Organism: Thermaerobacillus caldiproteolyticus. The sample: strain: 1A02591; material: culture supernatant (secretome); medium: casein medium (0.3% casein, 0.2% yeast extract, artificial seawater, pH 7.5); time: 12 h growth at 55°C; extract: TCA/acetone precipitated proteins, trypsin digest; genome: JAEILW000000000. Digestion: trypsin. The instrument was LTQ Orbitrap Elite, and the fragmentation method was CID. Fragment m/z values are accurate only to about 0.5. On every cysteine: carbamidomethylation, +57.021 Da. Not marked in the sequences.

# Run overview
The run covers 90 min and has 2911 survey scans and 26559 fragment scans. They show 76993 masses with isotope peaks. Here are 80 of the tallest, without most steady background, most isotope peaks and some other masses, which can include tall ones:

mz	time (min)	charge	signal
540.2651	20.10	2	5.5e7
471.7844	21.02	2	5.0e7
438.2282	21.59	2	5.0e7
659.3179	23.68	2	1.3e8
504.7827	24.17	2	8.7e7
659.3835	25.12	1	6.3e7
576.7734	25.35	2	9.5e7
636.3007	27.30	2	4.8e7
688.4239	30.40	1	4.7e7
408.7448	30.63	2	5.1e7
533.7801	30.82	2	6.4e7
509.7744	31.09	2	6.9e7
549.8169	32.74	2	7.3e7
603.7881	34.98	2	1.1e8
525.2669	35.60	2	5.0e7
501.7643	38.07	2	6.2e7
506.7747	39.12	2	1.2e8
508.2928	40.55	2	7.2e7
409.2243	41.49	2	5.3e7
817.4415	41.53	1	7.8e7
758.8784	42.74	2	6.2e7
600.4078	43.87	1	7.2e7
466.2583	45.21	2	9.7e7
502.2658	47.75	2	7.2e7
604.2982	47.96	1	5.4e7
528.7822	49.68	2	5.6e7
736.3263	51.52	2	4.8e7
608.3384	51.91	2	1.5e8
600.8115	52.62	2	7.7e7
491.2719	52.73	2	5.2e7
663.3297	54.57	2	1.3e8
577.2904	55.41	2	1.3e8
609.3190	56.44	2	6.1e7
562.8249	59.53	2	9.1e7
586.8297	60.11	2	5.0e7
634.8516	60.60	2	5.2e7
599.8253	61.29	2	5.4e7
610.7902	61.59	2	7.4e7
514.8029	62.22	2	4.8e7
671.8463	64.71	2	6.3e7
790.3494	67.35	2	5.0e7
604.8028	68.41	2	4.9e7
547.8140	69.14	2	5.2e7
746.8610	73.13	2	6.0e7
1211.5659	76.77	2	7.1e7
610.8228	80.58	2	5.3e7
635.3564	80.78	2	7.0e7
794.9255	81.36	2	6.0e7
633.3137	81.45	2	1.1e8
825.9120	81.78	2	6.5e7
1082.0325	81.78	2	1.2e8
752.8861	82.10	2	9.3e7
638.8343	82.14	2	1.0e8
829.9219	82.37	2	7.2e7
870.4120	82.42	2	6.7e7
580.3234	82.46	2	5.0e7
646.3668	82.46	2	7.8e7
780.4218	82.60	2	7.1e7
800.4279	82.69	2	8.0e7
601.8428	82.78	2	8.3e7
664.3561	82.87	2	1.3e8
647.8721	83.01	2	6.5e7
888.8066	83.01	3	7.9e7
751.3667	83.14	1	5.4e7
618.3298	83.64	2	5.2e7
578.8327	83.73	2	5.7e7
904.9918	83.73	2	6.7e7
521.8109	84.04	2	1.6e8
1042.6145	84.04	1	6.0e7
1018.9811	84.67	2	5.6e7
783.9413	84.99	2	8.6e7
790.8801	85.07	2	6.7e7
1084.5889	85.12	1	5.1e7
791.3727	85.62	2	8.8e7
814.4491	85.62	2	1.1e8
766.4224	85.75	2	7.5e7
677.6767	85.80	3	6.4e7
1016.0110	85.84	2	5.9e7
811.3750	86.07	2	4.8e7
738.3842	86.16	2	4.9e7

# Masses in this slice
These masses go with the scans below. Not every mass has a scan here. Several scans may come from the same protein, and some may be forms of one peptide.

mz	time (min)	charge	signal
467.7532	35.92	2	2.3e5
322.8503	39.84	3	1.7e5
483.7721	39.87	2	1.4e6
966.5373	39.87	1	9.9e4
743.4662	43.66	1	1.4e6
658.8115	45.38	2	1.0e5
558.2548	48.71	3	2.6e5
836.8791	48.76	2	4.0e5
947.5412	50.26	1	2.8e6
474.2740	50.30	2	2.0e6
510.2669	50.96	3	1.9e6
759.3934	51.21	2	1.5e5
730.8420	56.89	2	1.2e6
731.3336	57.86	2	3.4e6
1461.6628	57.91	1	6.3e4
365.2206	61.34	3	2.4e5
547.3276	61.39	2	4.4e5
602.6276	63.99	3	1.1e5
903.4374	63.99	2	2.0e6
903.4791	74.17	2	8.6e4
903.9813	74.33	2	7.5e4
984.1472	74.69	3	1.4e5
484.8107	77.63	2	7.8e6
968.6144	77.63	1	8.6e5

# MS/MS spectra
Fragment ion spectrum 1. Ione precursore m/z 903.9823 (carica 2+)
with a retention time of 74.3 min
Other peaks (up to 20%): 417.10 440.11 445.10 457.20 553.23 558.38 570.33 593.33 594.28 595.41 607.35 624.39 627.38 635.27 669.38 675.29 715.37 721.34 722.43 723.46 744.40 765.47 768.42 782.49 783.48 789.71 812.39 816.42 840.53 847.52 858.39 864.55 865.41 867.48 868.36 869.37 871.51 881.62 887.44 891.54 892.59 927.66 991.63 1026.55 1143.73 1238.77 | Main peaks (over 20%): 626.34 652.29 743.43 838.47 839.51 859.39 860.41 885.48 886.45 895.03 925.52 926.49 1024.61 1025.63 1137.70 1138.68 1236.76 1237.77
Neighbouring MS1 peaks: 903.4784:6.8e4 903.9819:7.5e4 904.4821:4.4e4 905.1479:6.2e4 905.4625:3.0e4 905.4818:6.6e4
Marked peaks: 925.52: y9, 1024.61: y10, 838.47: y8, 1137.70: y11, 926.49: y9 13C, 1236.76: y12, 1138.68: y11 13C, 626.34: y6, 1025.63: y10 13C, 839.51: y8 13C, 1237.77: y12 13C, 881.62: b8, 864.55: b8-NH3, 669.38: b6, 627.38: y6 13C, 782.49: b7, 765.47: b7-NH3, 865.41: b8-NH3 13C, 457.20: b4, 783.48: b7 13C, 570.33: b5
Rank 1: NLNDIVIVSPDHGGVTR isolated at M+1 (confidence 99%)
Protein: Ribose-phosphate pyrophosphokinase (prs, A0A7V9Z9Z5, Thermaerobacillus caldiproteolyticus)

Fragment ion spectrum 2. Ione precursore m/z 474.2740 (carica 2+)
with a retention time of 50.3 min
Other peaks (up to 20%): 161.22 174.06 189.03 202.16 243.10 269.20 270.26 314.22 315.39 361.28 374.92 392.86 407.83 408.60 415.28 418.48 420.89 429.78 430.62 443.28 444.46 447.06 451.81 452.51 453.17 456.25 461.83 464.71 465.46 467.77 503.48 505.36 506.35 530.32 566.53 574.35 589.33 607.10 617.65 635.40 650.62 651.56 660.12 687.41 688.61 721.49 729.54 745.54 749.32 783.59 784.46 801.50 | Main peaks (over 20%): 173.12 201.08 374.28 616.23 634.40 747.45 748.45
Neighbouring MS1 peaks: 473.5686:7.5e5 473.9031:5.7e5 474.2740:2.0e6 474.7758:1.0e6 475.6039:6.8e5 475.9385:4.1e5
Marked peaks: 747.45: y7, 634.40: y6, 201.08: b2, 748.45: y7 13C, 173.12: a2, 374.28: y7(2+), 635.40: y6 13C, 505.36: y5, 465.46: parent-H2O(2+), 314.22: b3, 443.28: b4, 530.32: b5, 506.35: y5 13C, 444.46: b4 13C
Rank 1: SLIESGTIK (confidence 99%)
Protein: Formimidoylglutamase (HNR31_003452, A0A7V9Z9P5, Thermaerobacillus caldiproteolyticus)

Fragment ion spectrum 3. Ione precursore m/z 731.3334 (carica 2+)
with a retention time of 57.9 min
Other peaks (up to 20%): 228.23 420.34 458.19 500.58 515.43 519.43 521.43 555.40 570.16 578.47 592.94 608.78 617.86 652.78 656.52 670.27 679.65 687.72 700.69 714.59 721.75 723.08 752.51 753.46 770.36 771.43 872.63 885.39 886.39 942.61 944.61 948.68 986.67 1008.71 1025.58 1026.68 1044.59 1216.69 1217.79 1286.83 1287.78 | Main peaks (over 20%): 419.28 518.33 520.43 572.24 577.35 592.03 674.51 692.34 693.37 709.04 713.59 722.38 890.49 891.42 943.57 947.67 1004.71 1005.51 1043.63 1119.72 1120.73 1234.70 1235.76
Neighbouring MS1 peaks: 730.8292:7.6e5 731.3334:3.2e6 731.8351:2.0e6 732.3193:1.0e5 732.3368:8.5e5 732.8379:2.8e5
Marked peaks: 692.34: y6, 890.49: y8, 419.28: y3, 1234.70: y12, 722.38: parent-H2O(2+), 1004.71: y10, 891.42: y8 13C, 1119.72: y11, 577.35: y5, 693.37: y6 13C, 1043.63: b11, 1235.76: y12 13C, 947.67: y9, 674.51: y13(2+) or y6-H2O, 572.24: b6, 1120.73: y11 13C, 1005.51: y10 13C, 520.43: y4, 1025.58: b11-H2O, 753.46: b8-NH3, 770.36: b8, 885.39: b9, 458.19: b4, 617.86: y12(2+), 948.68: y9 13C, 555.40: b6-NH3, 872.63: y8-H2O, 1026.68: b11-H2O 13C, 771.43: b8 13C, 942.61: b10, 420.34: y3 13C, 1216.69: y12-H2O, 228.23: b2, 752.51: b8-H2O, 1217.79: y12-H2O 13C, 578.47: y5 13C, 1044.59: b11 13C, 515.43: b5, 521.43: y4 13C, 886.39: b9 13C, 1287.78: b13, 986.67: y10-H2O
Rank 1: NLDDGGPTN(+0.98)GTPFR (confidence 98%)
Protein: Formimidoylglutamase (HNR31_003452, A0A7V9Z9P5, Thermaerobacillus caldiproteolyticus)

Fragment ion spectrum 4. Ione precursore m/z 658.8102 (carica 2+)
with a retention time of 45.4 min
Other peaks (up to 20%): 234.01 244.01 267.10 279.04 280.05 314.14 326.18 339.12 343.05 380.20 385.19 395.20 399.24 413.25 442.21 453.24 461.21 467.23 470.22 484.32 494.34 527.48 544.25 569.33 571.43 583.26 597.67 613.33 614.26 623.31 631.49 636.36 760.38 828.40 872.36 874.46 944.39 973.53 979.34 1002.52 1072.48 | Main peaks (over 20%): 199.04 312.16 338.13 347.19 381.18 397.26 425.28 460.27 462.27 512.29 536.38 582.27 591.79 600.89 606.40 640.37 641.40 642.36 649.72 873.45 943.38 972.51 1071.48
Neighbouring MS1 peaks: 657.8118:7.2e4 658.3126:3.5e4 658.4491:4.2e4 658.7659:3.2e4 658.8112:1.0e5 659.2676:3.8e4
Marked peaks: -
Rank 1: no reliable match

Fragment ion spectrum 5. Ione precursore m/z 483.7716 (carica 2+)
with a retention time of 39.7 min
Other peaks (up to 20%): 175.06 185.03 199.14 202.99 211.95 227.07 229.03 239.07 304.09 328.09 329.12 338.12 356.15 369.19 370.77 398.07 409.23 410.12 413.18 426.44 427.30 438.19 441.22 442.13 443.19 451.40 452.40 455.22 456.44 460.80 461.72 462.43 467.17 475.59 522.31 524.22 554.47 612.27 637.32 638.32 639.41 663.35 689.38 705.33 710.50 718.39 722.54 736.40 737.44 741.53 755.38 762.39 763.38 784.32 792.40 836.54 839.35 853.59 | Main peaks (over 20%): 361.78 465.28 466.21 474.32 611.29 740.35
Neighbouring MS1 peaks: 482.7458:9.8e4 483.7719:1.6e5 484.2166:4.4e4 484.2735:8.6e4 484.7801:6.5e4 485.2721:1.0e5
Marked peaks: 474.32: parent-H2O(2+), 740.35: y6, 611.29: y5, 361.78: y6-H2O(2+), 199.14: a2, 741.53: y6 13C, 370.77: y6(2+), 427.30: y7(2+), 441.22: y3, 475.59: parent-NH3(2+), 227.07: b2, 328.09: a3, 612.27: y5 13C, 338.12: b3-H2O, 304.09: y2, 175.06: y1, 442.13: y3 13C, 792.40: b7, 663.35: b6, 356.15: b3, 413.18: b4
Rank 1: LLEGLHER (confidence 99%)
Protein: Putative metal-dependent hydrolase HNR31_001530 (HNR31_001530, A0A7V9Z674, Thermaerobacillus caldiproteolyticus)

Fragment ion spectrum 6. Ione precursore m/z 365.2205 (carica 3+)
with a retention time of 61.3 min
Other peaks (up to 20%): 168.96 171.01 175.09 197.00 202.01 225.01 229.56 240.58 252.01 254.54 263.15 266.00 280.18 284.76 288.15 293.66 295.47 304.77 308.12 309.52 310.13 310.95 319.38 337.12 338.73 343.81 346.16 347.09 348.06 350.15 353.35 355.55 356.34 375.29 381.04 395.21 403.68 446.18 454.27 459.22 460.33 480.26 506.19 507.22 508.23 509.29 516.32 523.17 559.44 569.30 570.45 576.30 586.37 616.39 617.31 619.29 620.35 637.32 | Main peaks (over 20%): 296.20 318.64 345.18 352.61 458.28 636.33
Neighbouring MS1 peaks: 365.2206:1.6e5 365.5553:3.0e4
Marked peaks: 345.18: y3, 458.28: y4, 318.64: b6(2+), 636.33: b6, 375.29: b7(2+), 310.13: b6-NH3(2+) or b6-H2O(2+), 459.22: y4 13C, 508.23: b5, 569.30: y5-NH3, 288.15: y2, 293.66: y5(2+), 637.32: b6 13C, 395.21: b4, 586.37: y5, 403.68: b8(2+), 509.29: b5 13C, 570.45: y5-NH3 13C, 175.09: y1
Rank 1: GSHLIQIGIR (confidence 99%)
Protein: Formimidoylglutamase (HNR31_003452, A0A7V9Z9P5, Thermaerobacillus caldiproteolyticus)

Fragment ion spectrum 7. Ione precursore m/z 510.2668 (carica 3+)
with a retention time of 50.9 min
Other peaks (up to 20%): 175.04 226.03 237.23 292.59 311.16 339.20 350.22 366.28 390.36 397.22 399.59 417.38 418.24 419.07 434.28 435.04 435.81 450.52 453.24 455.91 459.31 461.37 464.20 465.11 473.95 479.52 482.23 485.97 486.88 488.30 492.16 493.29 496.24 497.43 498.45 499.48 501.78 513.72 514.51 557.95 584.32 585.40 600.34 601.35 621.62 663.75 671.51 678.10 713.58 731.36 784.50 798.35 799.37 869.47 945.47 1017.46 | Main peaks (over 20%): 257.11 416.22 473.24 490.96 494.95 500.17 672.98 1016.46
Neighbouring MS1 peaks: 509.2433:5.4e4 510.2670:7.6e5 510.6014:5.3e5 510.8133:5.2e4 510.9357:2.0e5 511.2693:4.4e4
Marked peaks: 257.11: y5(2+) or b5(2+), 473.24: b10(2+), 1016.46: b11, 416.22: y4, 584.32: y6, 496.24: y5-NH3, 798.35: b9, 464.20: b10-H2O(2+), 678.10: y14(2+) or b15(2+), 731.36: y7, 945.47: b10, 585.40: y6 13C, 799.37: b9 13C, 497.43: y5-NH3 13C, 366.28: y7(2+), 399.59: b9(2+)
Rank 1: SSISHSGAAFAPGAIR (confidence 99%)
Protein: Formimidoylglutamase (HNR31_003452, A0A7V9Z9P5, Thermaerobacillus caldiproteolyticus)

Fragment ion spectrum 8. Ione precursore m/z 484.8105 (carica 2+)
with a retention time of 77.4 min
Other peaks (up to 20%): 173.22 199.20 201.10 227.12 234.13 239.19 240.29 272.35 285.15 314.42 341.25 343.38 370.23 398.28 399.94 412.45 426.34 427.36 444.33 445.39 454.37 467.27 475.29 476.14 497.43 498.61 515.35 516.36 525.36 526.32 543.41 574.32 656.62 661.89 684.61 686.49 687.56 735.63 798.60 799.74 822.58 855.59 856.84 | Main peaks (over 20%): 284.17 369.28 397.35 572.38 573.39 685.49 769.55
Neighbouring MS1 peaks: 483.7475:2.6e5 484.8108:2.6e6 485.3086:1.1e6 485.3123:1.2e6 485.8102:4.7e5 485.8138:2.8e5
Marked peaks: 572.38: y6, 685.49: y7, 284.17: b3, 573.39: y6 13C, 397.35: b4, 369.28: a4, 686.49: y7 13C, 399.94: y8(2+), 515.35: y5, 444.33: y4, 855.59: y9, 525.36: b6, 798.60: y8, 454.37: b5, 427.36: y4-NH3, 398.28: b4 13C, 445.39: y4 13C, 343.38: y7(2+), 799.74: y8 13C, 516.36: y5 13C, 526.32: b6 13C, 822.58: b9
Rank 1: IGIIGAPLSK (confidence 99%)
Protein: Formimidoylglutamase (HNR31_003452, A0A7V9Z9P5, Thermaerobacillus caldiproteolyticus)

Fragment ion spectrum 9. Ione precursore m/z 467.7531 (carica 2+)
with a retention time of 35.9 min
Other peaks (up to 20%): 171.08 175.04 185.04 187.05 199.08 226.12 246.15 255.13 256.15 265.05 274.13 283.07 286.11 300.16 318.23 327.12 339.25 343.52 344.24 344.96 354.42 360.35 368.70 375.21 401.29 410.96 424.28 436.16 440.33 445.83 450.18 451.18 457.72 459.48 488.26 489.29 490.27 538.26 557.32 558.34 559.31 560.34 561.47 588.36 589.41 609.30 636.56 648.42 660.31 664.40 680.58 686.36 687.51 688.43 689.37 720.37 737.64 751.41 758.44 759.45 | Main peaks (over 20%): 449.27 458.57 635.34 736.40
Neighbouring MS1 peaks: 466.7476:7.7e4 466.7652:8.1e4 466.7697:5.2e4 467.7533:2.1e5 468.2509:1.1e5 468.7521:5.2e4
Marked peaks: 458.57: parent-H2O(2+), 736.40: y6, 635.34: y5, 368.70: y6(2+), 199.08: b2, 300.16: b3, 171.08: a2, 560.34: b5, 538.26: y4, 175.04: y1, 561.47: b5 13C
Rank 1: VVTPYEAR (confidence 99%)
Protein: Orotidine 5'-phosphate decarboxylase (pyrF, A0A7V9Z4T7, Thermaerobacillus caldiproteolyticus)

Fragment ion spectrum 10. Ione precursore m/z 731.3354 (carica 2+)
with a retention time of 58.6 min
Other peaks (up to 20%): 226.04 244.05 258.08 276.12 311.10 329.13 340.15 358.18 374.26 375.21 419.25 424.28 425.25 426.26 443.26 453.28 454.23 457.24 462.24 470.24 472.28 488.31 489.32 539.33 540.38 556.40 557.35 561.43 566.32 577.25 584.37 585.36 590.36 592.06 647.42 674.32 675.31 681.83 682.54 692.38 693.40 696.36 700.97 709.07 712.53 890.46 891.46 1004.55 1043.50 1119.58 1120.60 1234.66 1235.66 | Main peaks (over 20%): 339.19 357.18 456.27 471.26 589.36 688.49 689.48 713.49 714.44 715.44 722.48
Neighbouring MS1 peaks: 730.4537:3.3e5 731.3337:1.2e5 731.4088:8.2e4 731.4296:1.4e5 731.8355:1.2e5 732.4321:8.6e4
Same precursor as scan 3. Recurring here: that scan's b11, y3, y5, y6, y8, y10, y11 and y12.
Marked peaks: 722.48: parent-H2O(2+), 419.25: y3, 692.38: y6, 890.46: y8, 1234.66: y12, 1004.55: y10, 577.25: y5, 1235.66: y12 13C, 1119.58: y11, 891.46: y8 13C, 1043.50: b11, 693.40: y6 13C
Rank 1: NLDDGGPTN(+0.98)GTPFR (confidence 90%)
Protein: Formimidoylglutamase (HNR31_003452, A0A7V9Z9P5, Thermaerobacillus caldiproteolyticus)

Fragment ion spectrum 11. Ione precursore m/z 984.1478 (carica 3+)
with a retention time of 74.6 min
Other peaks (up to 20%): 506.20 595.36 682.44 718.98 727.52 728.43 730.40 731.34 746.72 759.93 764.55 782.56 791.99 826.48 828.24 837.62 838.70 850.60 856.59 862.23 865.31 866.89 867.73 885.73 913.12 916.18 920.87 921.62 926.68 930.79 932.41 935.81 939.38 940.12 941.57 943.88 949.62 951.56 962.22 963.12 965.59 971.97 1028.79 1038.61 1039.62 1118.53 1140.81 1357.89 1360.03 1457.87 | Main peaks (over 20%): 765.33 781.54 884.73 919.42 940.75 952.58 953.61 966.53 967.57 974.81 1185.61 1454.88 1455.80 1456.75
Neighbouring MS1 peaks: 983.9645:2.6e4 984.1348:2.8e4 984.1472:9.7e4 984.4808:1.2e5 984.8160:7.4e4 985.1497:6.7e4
Marked peaks: -
Rank 1: no reliable match

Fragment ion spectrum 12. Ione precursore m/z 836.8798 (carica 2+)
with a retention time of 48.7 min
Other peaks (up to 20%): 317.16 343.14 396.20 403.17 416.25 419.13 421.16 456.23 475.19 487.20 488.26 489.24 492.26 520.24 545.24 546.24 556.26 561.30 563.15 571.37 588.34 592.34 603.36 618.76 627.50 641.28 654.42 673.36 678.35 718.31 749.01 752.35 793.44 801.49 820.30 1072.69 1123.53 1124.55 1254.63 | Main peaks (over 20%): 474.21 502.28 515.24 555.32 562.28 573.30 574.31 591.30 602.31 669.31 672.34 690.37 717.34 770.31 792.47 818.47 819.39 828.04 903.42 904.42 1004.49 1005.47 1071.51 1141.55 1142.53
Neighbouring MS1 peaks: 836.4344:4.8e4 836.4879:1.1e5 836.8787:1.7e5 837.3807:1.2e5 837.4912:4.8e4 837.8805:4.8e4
Marked peaks: 1004.49: y9, 828.04: parent-H2O(2+), 602.31: y6, 903.42: y8, 717.34: y7, 1141.55: y10, 1071.51: b9, 669.31: b6, 1142.53: y10 13C, 1005.47: y9 13C, 770.31: b7, 904.42: y8 13C, 571.37: y10(2+), 1123.53: y10-H2O, 801.49: y14(2+), 1072.69: b9 13C, 718.31: y7 13C, 603.36: y6 13C, 641.28: a6, 545.24: y5, 752.35: b7-H2O, 1124.55: y10-H2O 13C, 419.13: b4, 1254.63: y11
Rank 1: ASEMLHTWDGNQAGR (confidence 99%)
Protein: Formimidoylglutamase (HNR31_003452, A0A7V9Z9P5, Thermaerobacillus caldiproteolyticus)

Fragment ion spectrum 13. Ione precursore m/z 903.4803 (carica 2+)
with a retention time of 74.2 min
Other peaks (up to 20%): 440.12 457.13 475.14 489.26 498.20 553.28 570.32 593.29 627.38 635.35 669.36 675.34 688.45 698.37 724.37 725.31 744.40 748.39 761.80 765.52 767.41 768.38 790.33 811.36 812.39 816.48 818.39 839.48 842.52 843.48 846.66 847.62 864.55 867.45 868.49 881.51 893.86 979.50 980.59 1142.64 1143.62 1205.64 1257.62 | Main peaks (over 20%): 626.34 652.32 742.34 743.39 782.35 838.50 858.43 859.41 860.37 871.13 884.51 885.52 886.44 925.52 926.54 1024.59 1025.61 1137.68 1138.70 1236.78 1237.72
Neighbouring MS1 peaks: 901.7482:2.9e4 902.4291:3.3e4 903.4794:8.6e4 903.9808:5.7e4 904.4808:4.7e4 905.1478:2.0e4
Marked peaks: 925.52: y9, 1024.59: y10, 1137.68: y11, 838.50: y8, 1236.78: y12, 926.54: y9 13C, 626.34: y6, 1237.72: y12 13C, 1138.70: y11 13C, 1025.61: y10 13C, 652.32: b6-NH3, 765.52: b7-NH3, 839.48: y8 13C, 881.51: b8, 669.36: b6, 864.55: b8-NH3, 627.38: y6 13C, 553.28: b5-NH3, 724.37: y7-NH3, 457.13: b4, 846.66: y16(2+), 570.32: b5, 489.26: y5, 675.34: y13(2+)
Rank 1: NLNDIVIVSPDHGGVTR (confidence 99%)
Protein: Ribose-phosphate pyrophosphokinase (prs, A0A7V9Z9Z5, Thermaerobacillus caldiproteolyticus)

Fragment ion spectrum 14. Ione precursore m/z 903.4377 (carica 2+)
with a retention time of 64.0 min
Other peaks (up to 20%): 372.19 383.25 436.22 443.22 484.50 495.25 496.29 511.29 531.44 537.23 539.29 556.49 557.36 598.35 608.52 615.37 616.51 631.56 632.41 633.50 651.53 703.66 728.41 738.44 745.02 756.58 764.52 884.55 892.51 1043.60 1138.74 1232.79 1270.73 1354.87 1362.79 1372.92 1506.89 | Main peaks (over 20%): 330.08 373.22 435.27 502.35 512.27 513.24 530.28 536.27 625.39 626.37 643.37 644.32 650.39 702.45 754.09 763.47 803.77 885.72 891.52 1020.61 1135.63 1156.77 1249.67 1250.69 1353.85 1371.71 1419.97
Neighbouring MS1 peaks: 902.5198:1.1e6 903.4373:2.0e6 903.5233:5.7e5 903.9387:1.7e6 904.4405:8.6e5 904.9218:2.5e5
Marked peaks: 625.39: y10(2+), 435.27: y3, 1249.67: y10, 650.39: y5, 643.37: a7, 536.27: y4, 763.47: y6, 754.09: y13(2+), 1135.63: y9, 1371.71: b13, 891.52: y7, 1250.69: y10 13C, 1020.61: y8, 537.23: y4 13C, 557.36: b6, 764.52: y6 13C, 1043.60: b10, 651.53: y5 13C, 1270.73: b12, 632.41: y5-H2O, 539.29: b6-H2O, 1506.89: y13, 892.51: y7 13C, 436.22: y3 13C, 1362.79: y11
Rank 1: EAVSGLNDEQLNTPYR (confidence 99%)
Protein: Putative metal-dependent hydrolase HNR31_001530 (HNR31_001530, A0A7V9Z674, Thermaerobacillus caldiproteolyticus)

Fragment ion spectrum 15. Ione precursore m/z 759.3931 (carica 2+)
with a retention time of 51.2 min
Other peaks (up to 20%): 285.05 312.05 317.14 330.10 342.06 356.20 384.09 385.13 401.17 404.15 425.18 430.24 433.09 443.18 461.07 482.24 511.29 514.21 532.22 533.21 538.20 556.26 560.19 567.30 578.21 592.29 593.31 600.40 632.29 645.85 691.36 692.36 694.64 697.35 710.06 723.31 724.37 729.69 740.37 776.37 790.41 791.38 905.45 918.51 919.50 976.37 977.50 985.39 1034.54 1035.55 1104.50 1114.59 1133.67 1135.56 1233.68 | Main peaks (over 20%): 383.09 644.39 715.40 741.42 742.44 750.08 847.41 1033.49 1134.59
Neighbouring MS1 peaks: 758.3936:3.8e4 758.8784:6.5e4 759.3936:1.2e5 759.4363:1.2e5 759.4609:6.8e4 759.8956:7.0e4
Marked peaks: 741.42: b8-NH3, 750.08: parent-H2O(2+), 1134.59: y11, 742.44: b8-NH3 13C, 1033.49: y10, 847.41: y8, 740.37: b8-H2O, 918.51: y9, 1034.54: y10 13C, 600.40: b6, 533.21: y5, 317.14: y3, 710.06: y14(2+), 1114.59: b11, 285.05: b3, 356.20: a4, 985.39: b10, 1233.68: y12, 632.29: y6, 1135.56: y11 13C, 404.15: y4
Rank 1: VANVTDASQVESVAK (confidence 99%)
Protein: 3-oxoacyl-[acyl-carrier protein] reductase (HNR31_002966, A0A7W0BYX6, Thermaerobacillus caldiproteolyticus)

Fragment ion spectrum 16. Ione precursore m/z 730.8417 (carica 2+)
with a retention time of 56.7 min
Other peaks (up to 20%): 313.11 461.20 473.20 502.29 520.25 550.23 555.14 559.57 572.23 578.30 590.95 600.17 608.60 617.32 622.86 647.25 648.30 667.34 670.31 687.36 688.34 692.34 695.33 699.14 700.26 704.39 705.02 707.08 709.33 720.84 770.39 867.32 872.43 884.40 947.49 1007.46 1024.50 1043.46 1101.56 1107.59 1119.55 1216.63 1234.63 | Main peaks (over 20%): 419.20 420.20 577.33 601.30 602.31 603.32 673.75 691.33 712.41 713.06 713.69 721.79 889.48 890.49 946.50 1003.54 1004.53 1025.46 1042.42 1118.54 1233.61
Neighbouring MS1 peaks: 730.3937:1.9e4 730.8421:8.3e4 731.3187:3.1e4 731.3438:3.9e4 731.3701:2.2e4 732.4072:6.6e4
Relative to scan 3, the neutral mass is about 0.98 Da lighter. Shared peaks include scan 3's b6, b8, y3, y4 and y5.
Marked peaks: 419.20: y3, 721.79: parent-H2O(2+), 577.33: y5, 889.48: y8, 1233.61: y12, 1003.54: y10, 1118.54: y11, 691.33: y6, 1042.42: b11, 1004.53: y10 13C, 890.49: y8 13C, 946.50: y9, 420.20: y3 13C, 1025.46: b11-NH3, 1234.63: y12 13C, 884.40: b9, 520.25: y4, 1024.50: b11-H2O, 572.23: b6, 555.14: b6-NH3, 1119.55: y11 13C, 1043.46: b11 13C, 502.29: y4-H2O or y10(2+), 578.30: y5 13C, 617.32: y12(2+), 1101.56: y11-NH3, 947.49: y9 13C, 692.34: y6 13C, 867.32: b9-NH3, 770.39: b8, 872.43: y8-NH3
Rank 1: NLDDGGPTNGTPFR (confidence 99%)
Protein: Formimidoylglutamase (HNR31_003452, A0A7V9Z9P5, Thermaerobacillus caldiproteolyticus)

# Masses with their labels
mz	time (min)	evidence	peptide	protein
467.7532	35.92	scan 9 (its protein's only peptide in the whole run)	VVTPYEAR	pyrF (rests on one peptide)
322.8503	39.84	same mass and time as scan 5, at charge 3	LLEGLHER	Putative metal-dependent hydrolase HNR31_001530 (A0A7V9Z674)
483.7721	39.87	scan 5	LLEGLHER	Putative metal-dependent hydrolase HNR31_001530 (A0A7V9Z674)
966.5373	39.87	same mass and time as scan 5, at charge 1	LLEGLHER	Putative metal-dependent hydrolase HNR31_001530 (A0A7V9Z674)
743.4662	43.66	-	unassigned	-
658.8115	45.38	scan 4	unassigned	-
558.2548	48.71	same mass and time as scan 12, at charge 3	ASEMLHTWDGNQAGR	Formimidoylglutamase (A0A7V9Z9P5)
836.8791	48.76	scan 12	ASEMLHTWDGNQAGR	Formimidoylglutamase (A0A7V9Z9P5)
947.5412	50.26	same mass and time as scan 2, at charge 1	SLIESGTIK	Formimidoylglutamase (A0A7V9Z9P5)
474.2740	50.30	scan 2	SLIESGTIK	Formimidoylglutamase (A0A7V9Z9P5)
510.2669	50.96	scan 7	SSISHSGAAFAPGAIR	Formimidoylglutamase (A0A7V9Z9P5)
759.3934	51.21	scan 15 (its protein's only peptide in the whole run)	VANVTDASQVESVAK	3-oxoacyl-[acyl-carrier protein] reductase (A0A7W0BYX6) (rests on one peptide)
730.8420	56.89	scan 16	NLDDGGPTNGTPFR	Formimidoylglutamase (A0A7V9Z9P5)
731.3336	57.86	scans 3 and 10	NLDDGGPTN(+0.98)GTPFR	Formimidoylglutamase (A0A7V9Z9P5)
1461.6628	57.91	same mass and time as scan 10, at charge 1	NLDDGGPTN(+0.98)GTPFR	Formimidoylglutamase (A0A7V9Z9P5)
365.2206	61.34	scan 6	GSHLIQIGIR	Formimidoylglutamase (A0A7V9Z9P5)
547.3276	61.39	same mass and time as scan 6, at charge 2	GSHLIQIGIR	Formimidoylglutamase (A0A7V9Z9P5)
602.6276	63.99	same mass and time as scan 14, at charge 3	EAVSGLNDEQLNTPYR	Putative metal-dependent hydrolase HNR31_001530 (A0A7V9Z674)
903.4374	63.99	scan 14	EAVSGLNDEQLNTPYR	Putative metal-dependent hydrolase HNR31_001530 (A0A7V9Z674)
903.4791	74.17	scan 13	NLNDIVIVSPDHGGVTR	prs
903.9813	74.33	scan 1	NLNDIVIVSPDHGGVTR isolated at M+1	prs
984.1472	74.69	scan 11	unassigned	-
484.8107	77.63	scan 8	IGIIGAPLSK	Formimidoylglutamase (A0A7V9Z9P5)
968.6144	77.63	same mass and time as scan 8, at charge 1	IGIIGAPLSK	Formimidoylglutamase (A0A7V9Z9P5)

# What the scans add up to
- Scans 2, 3, 6, 7, 8, 10, 12 and 16: 6 peptides of Formimidoylglutamase (HNR31_003452, A0A7V9Z9P5, Thermaerobacillus caldiproteolyticus). These scans cover residues 23-63 and 158-190 of its 320 residues.
- Scans 5 and 14: 2 peptides of Putative metal-dependent hydrolase HNR31_001530 (HNR31_001530, A0A7V9Z674, Thermaerobacillus caldiproteolyticus). These scans cover residues 38-53 and 113-120 of its 175 residues.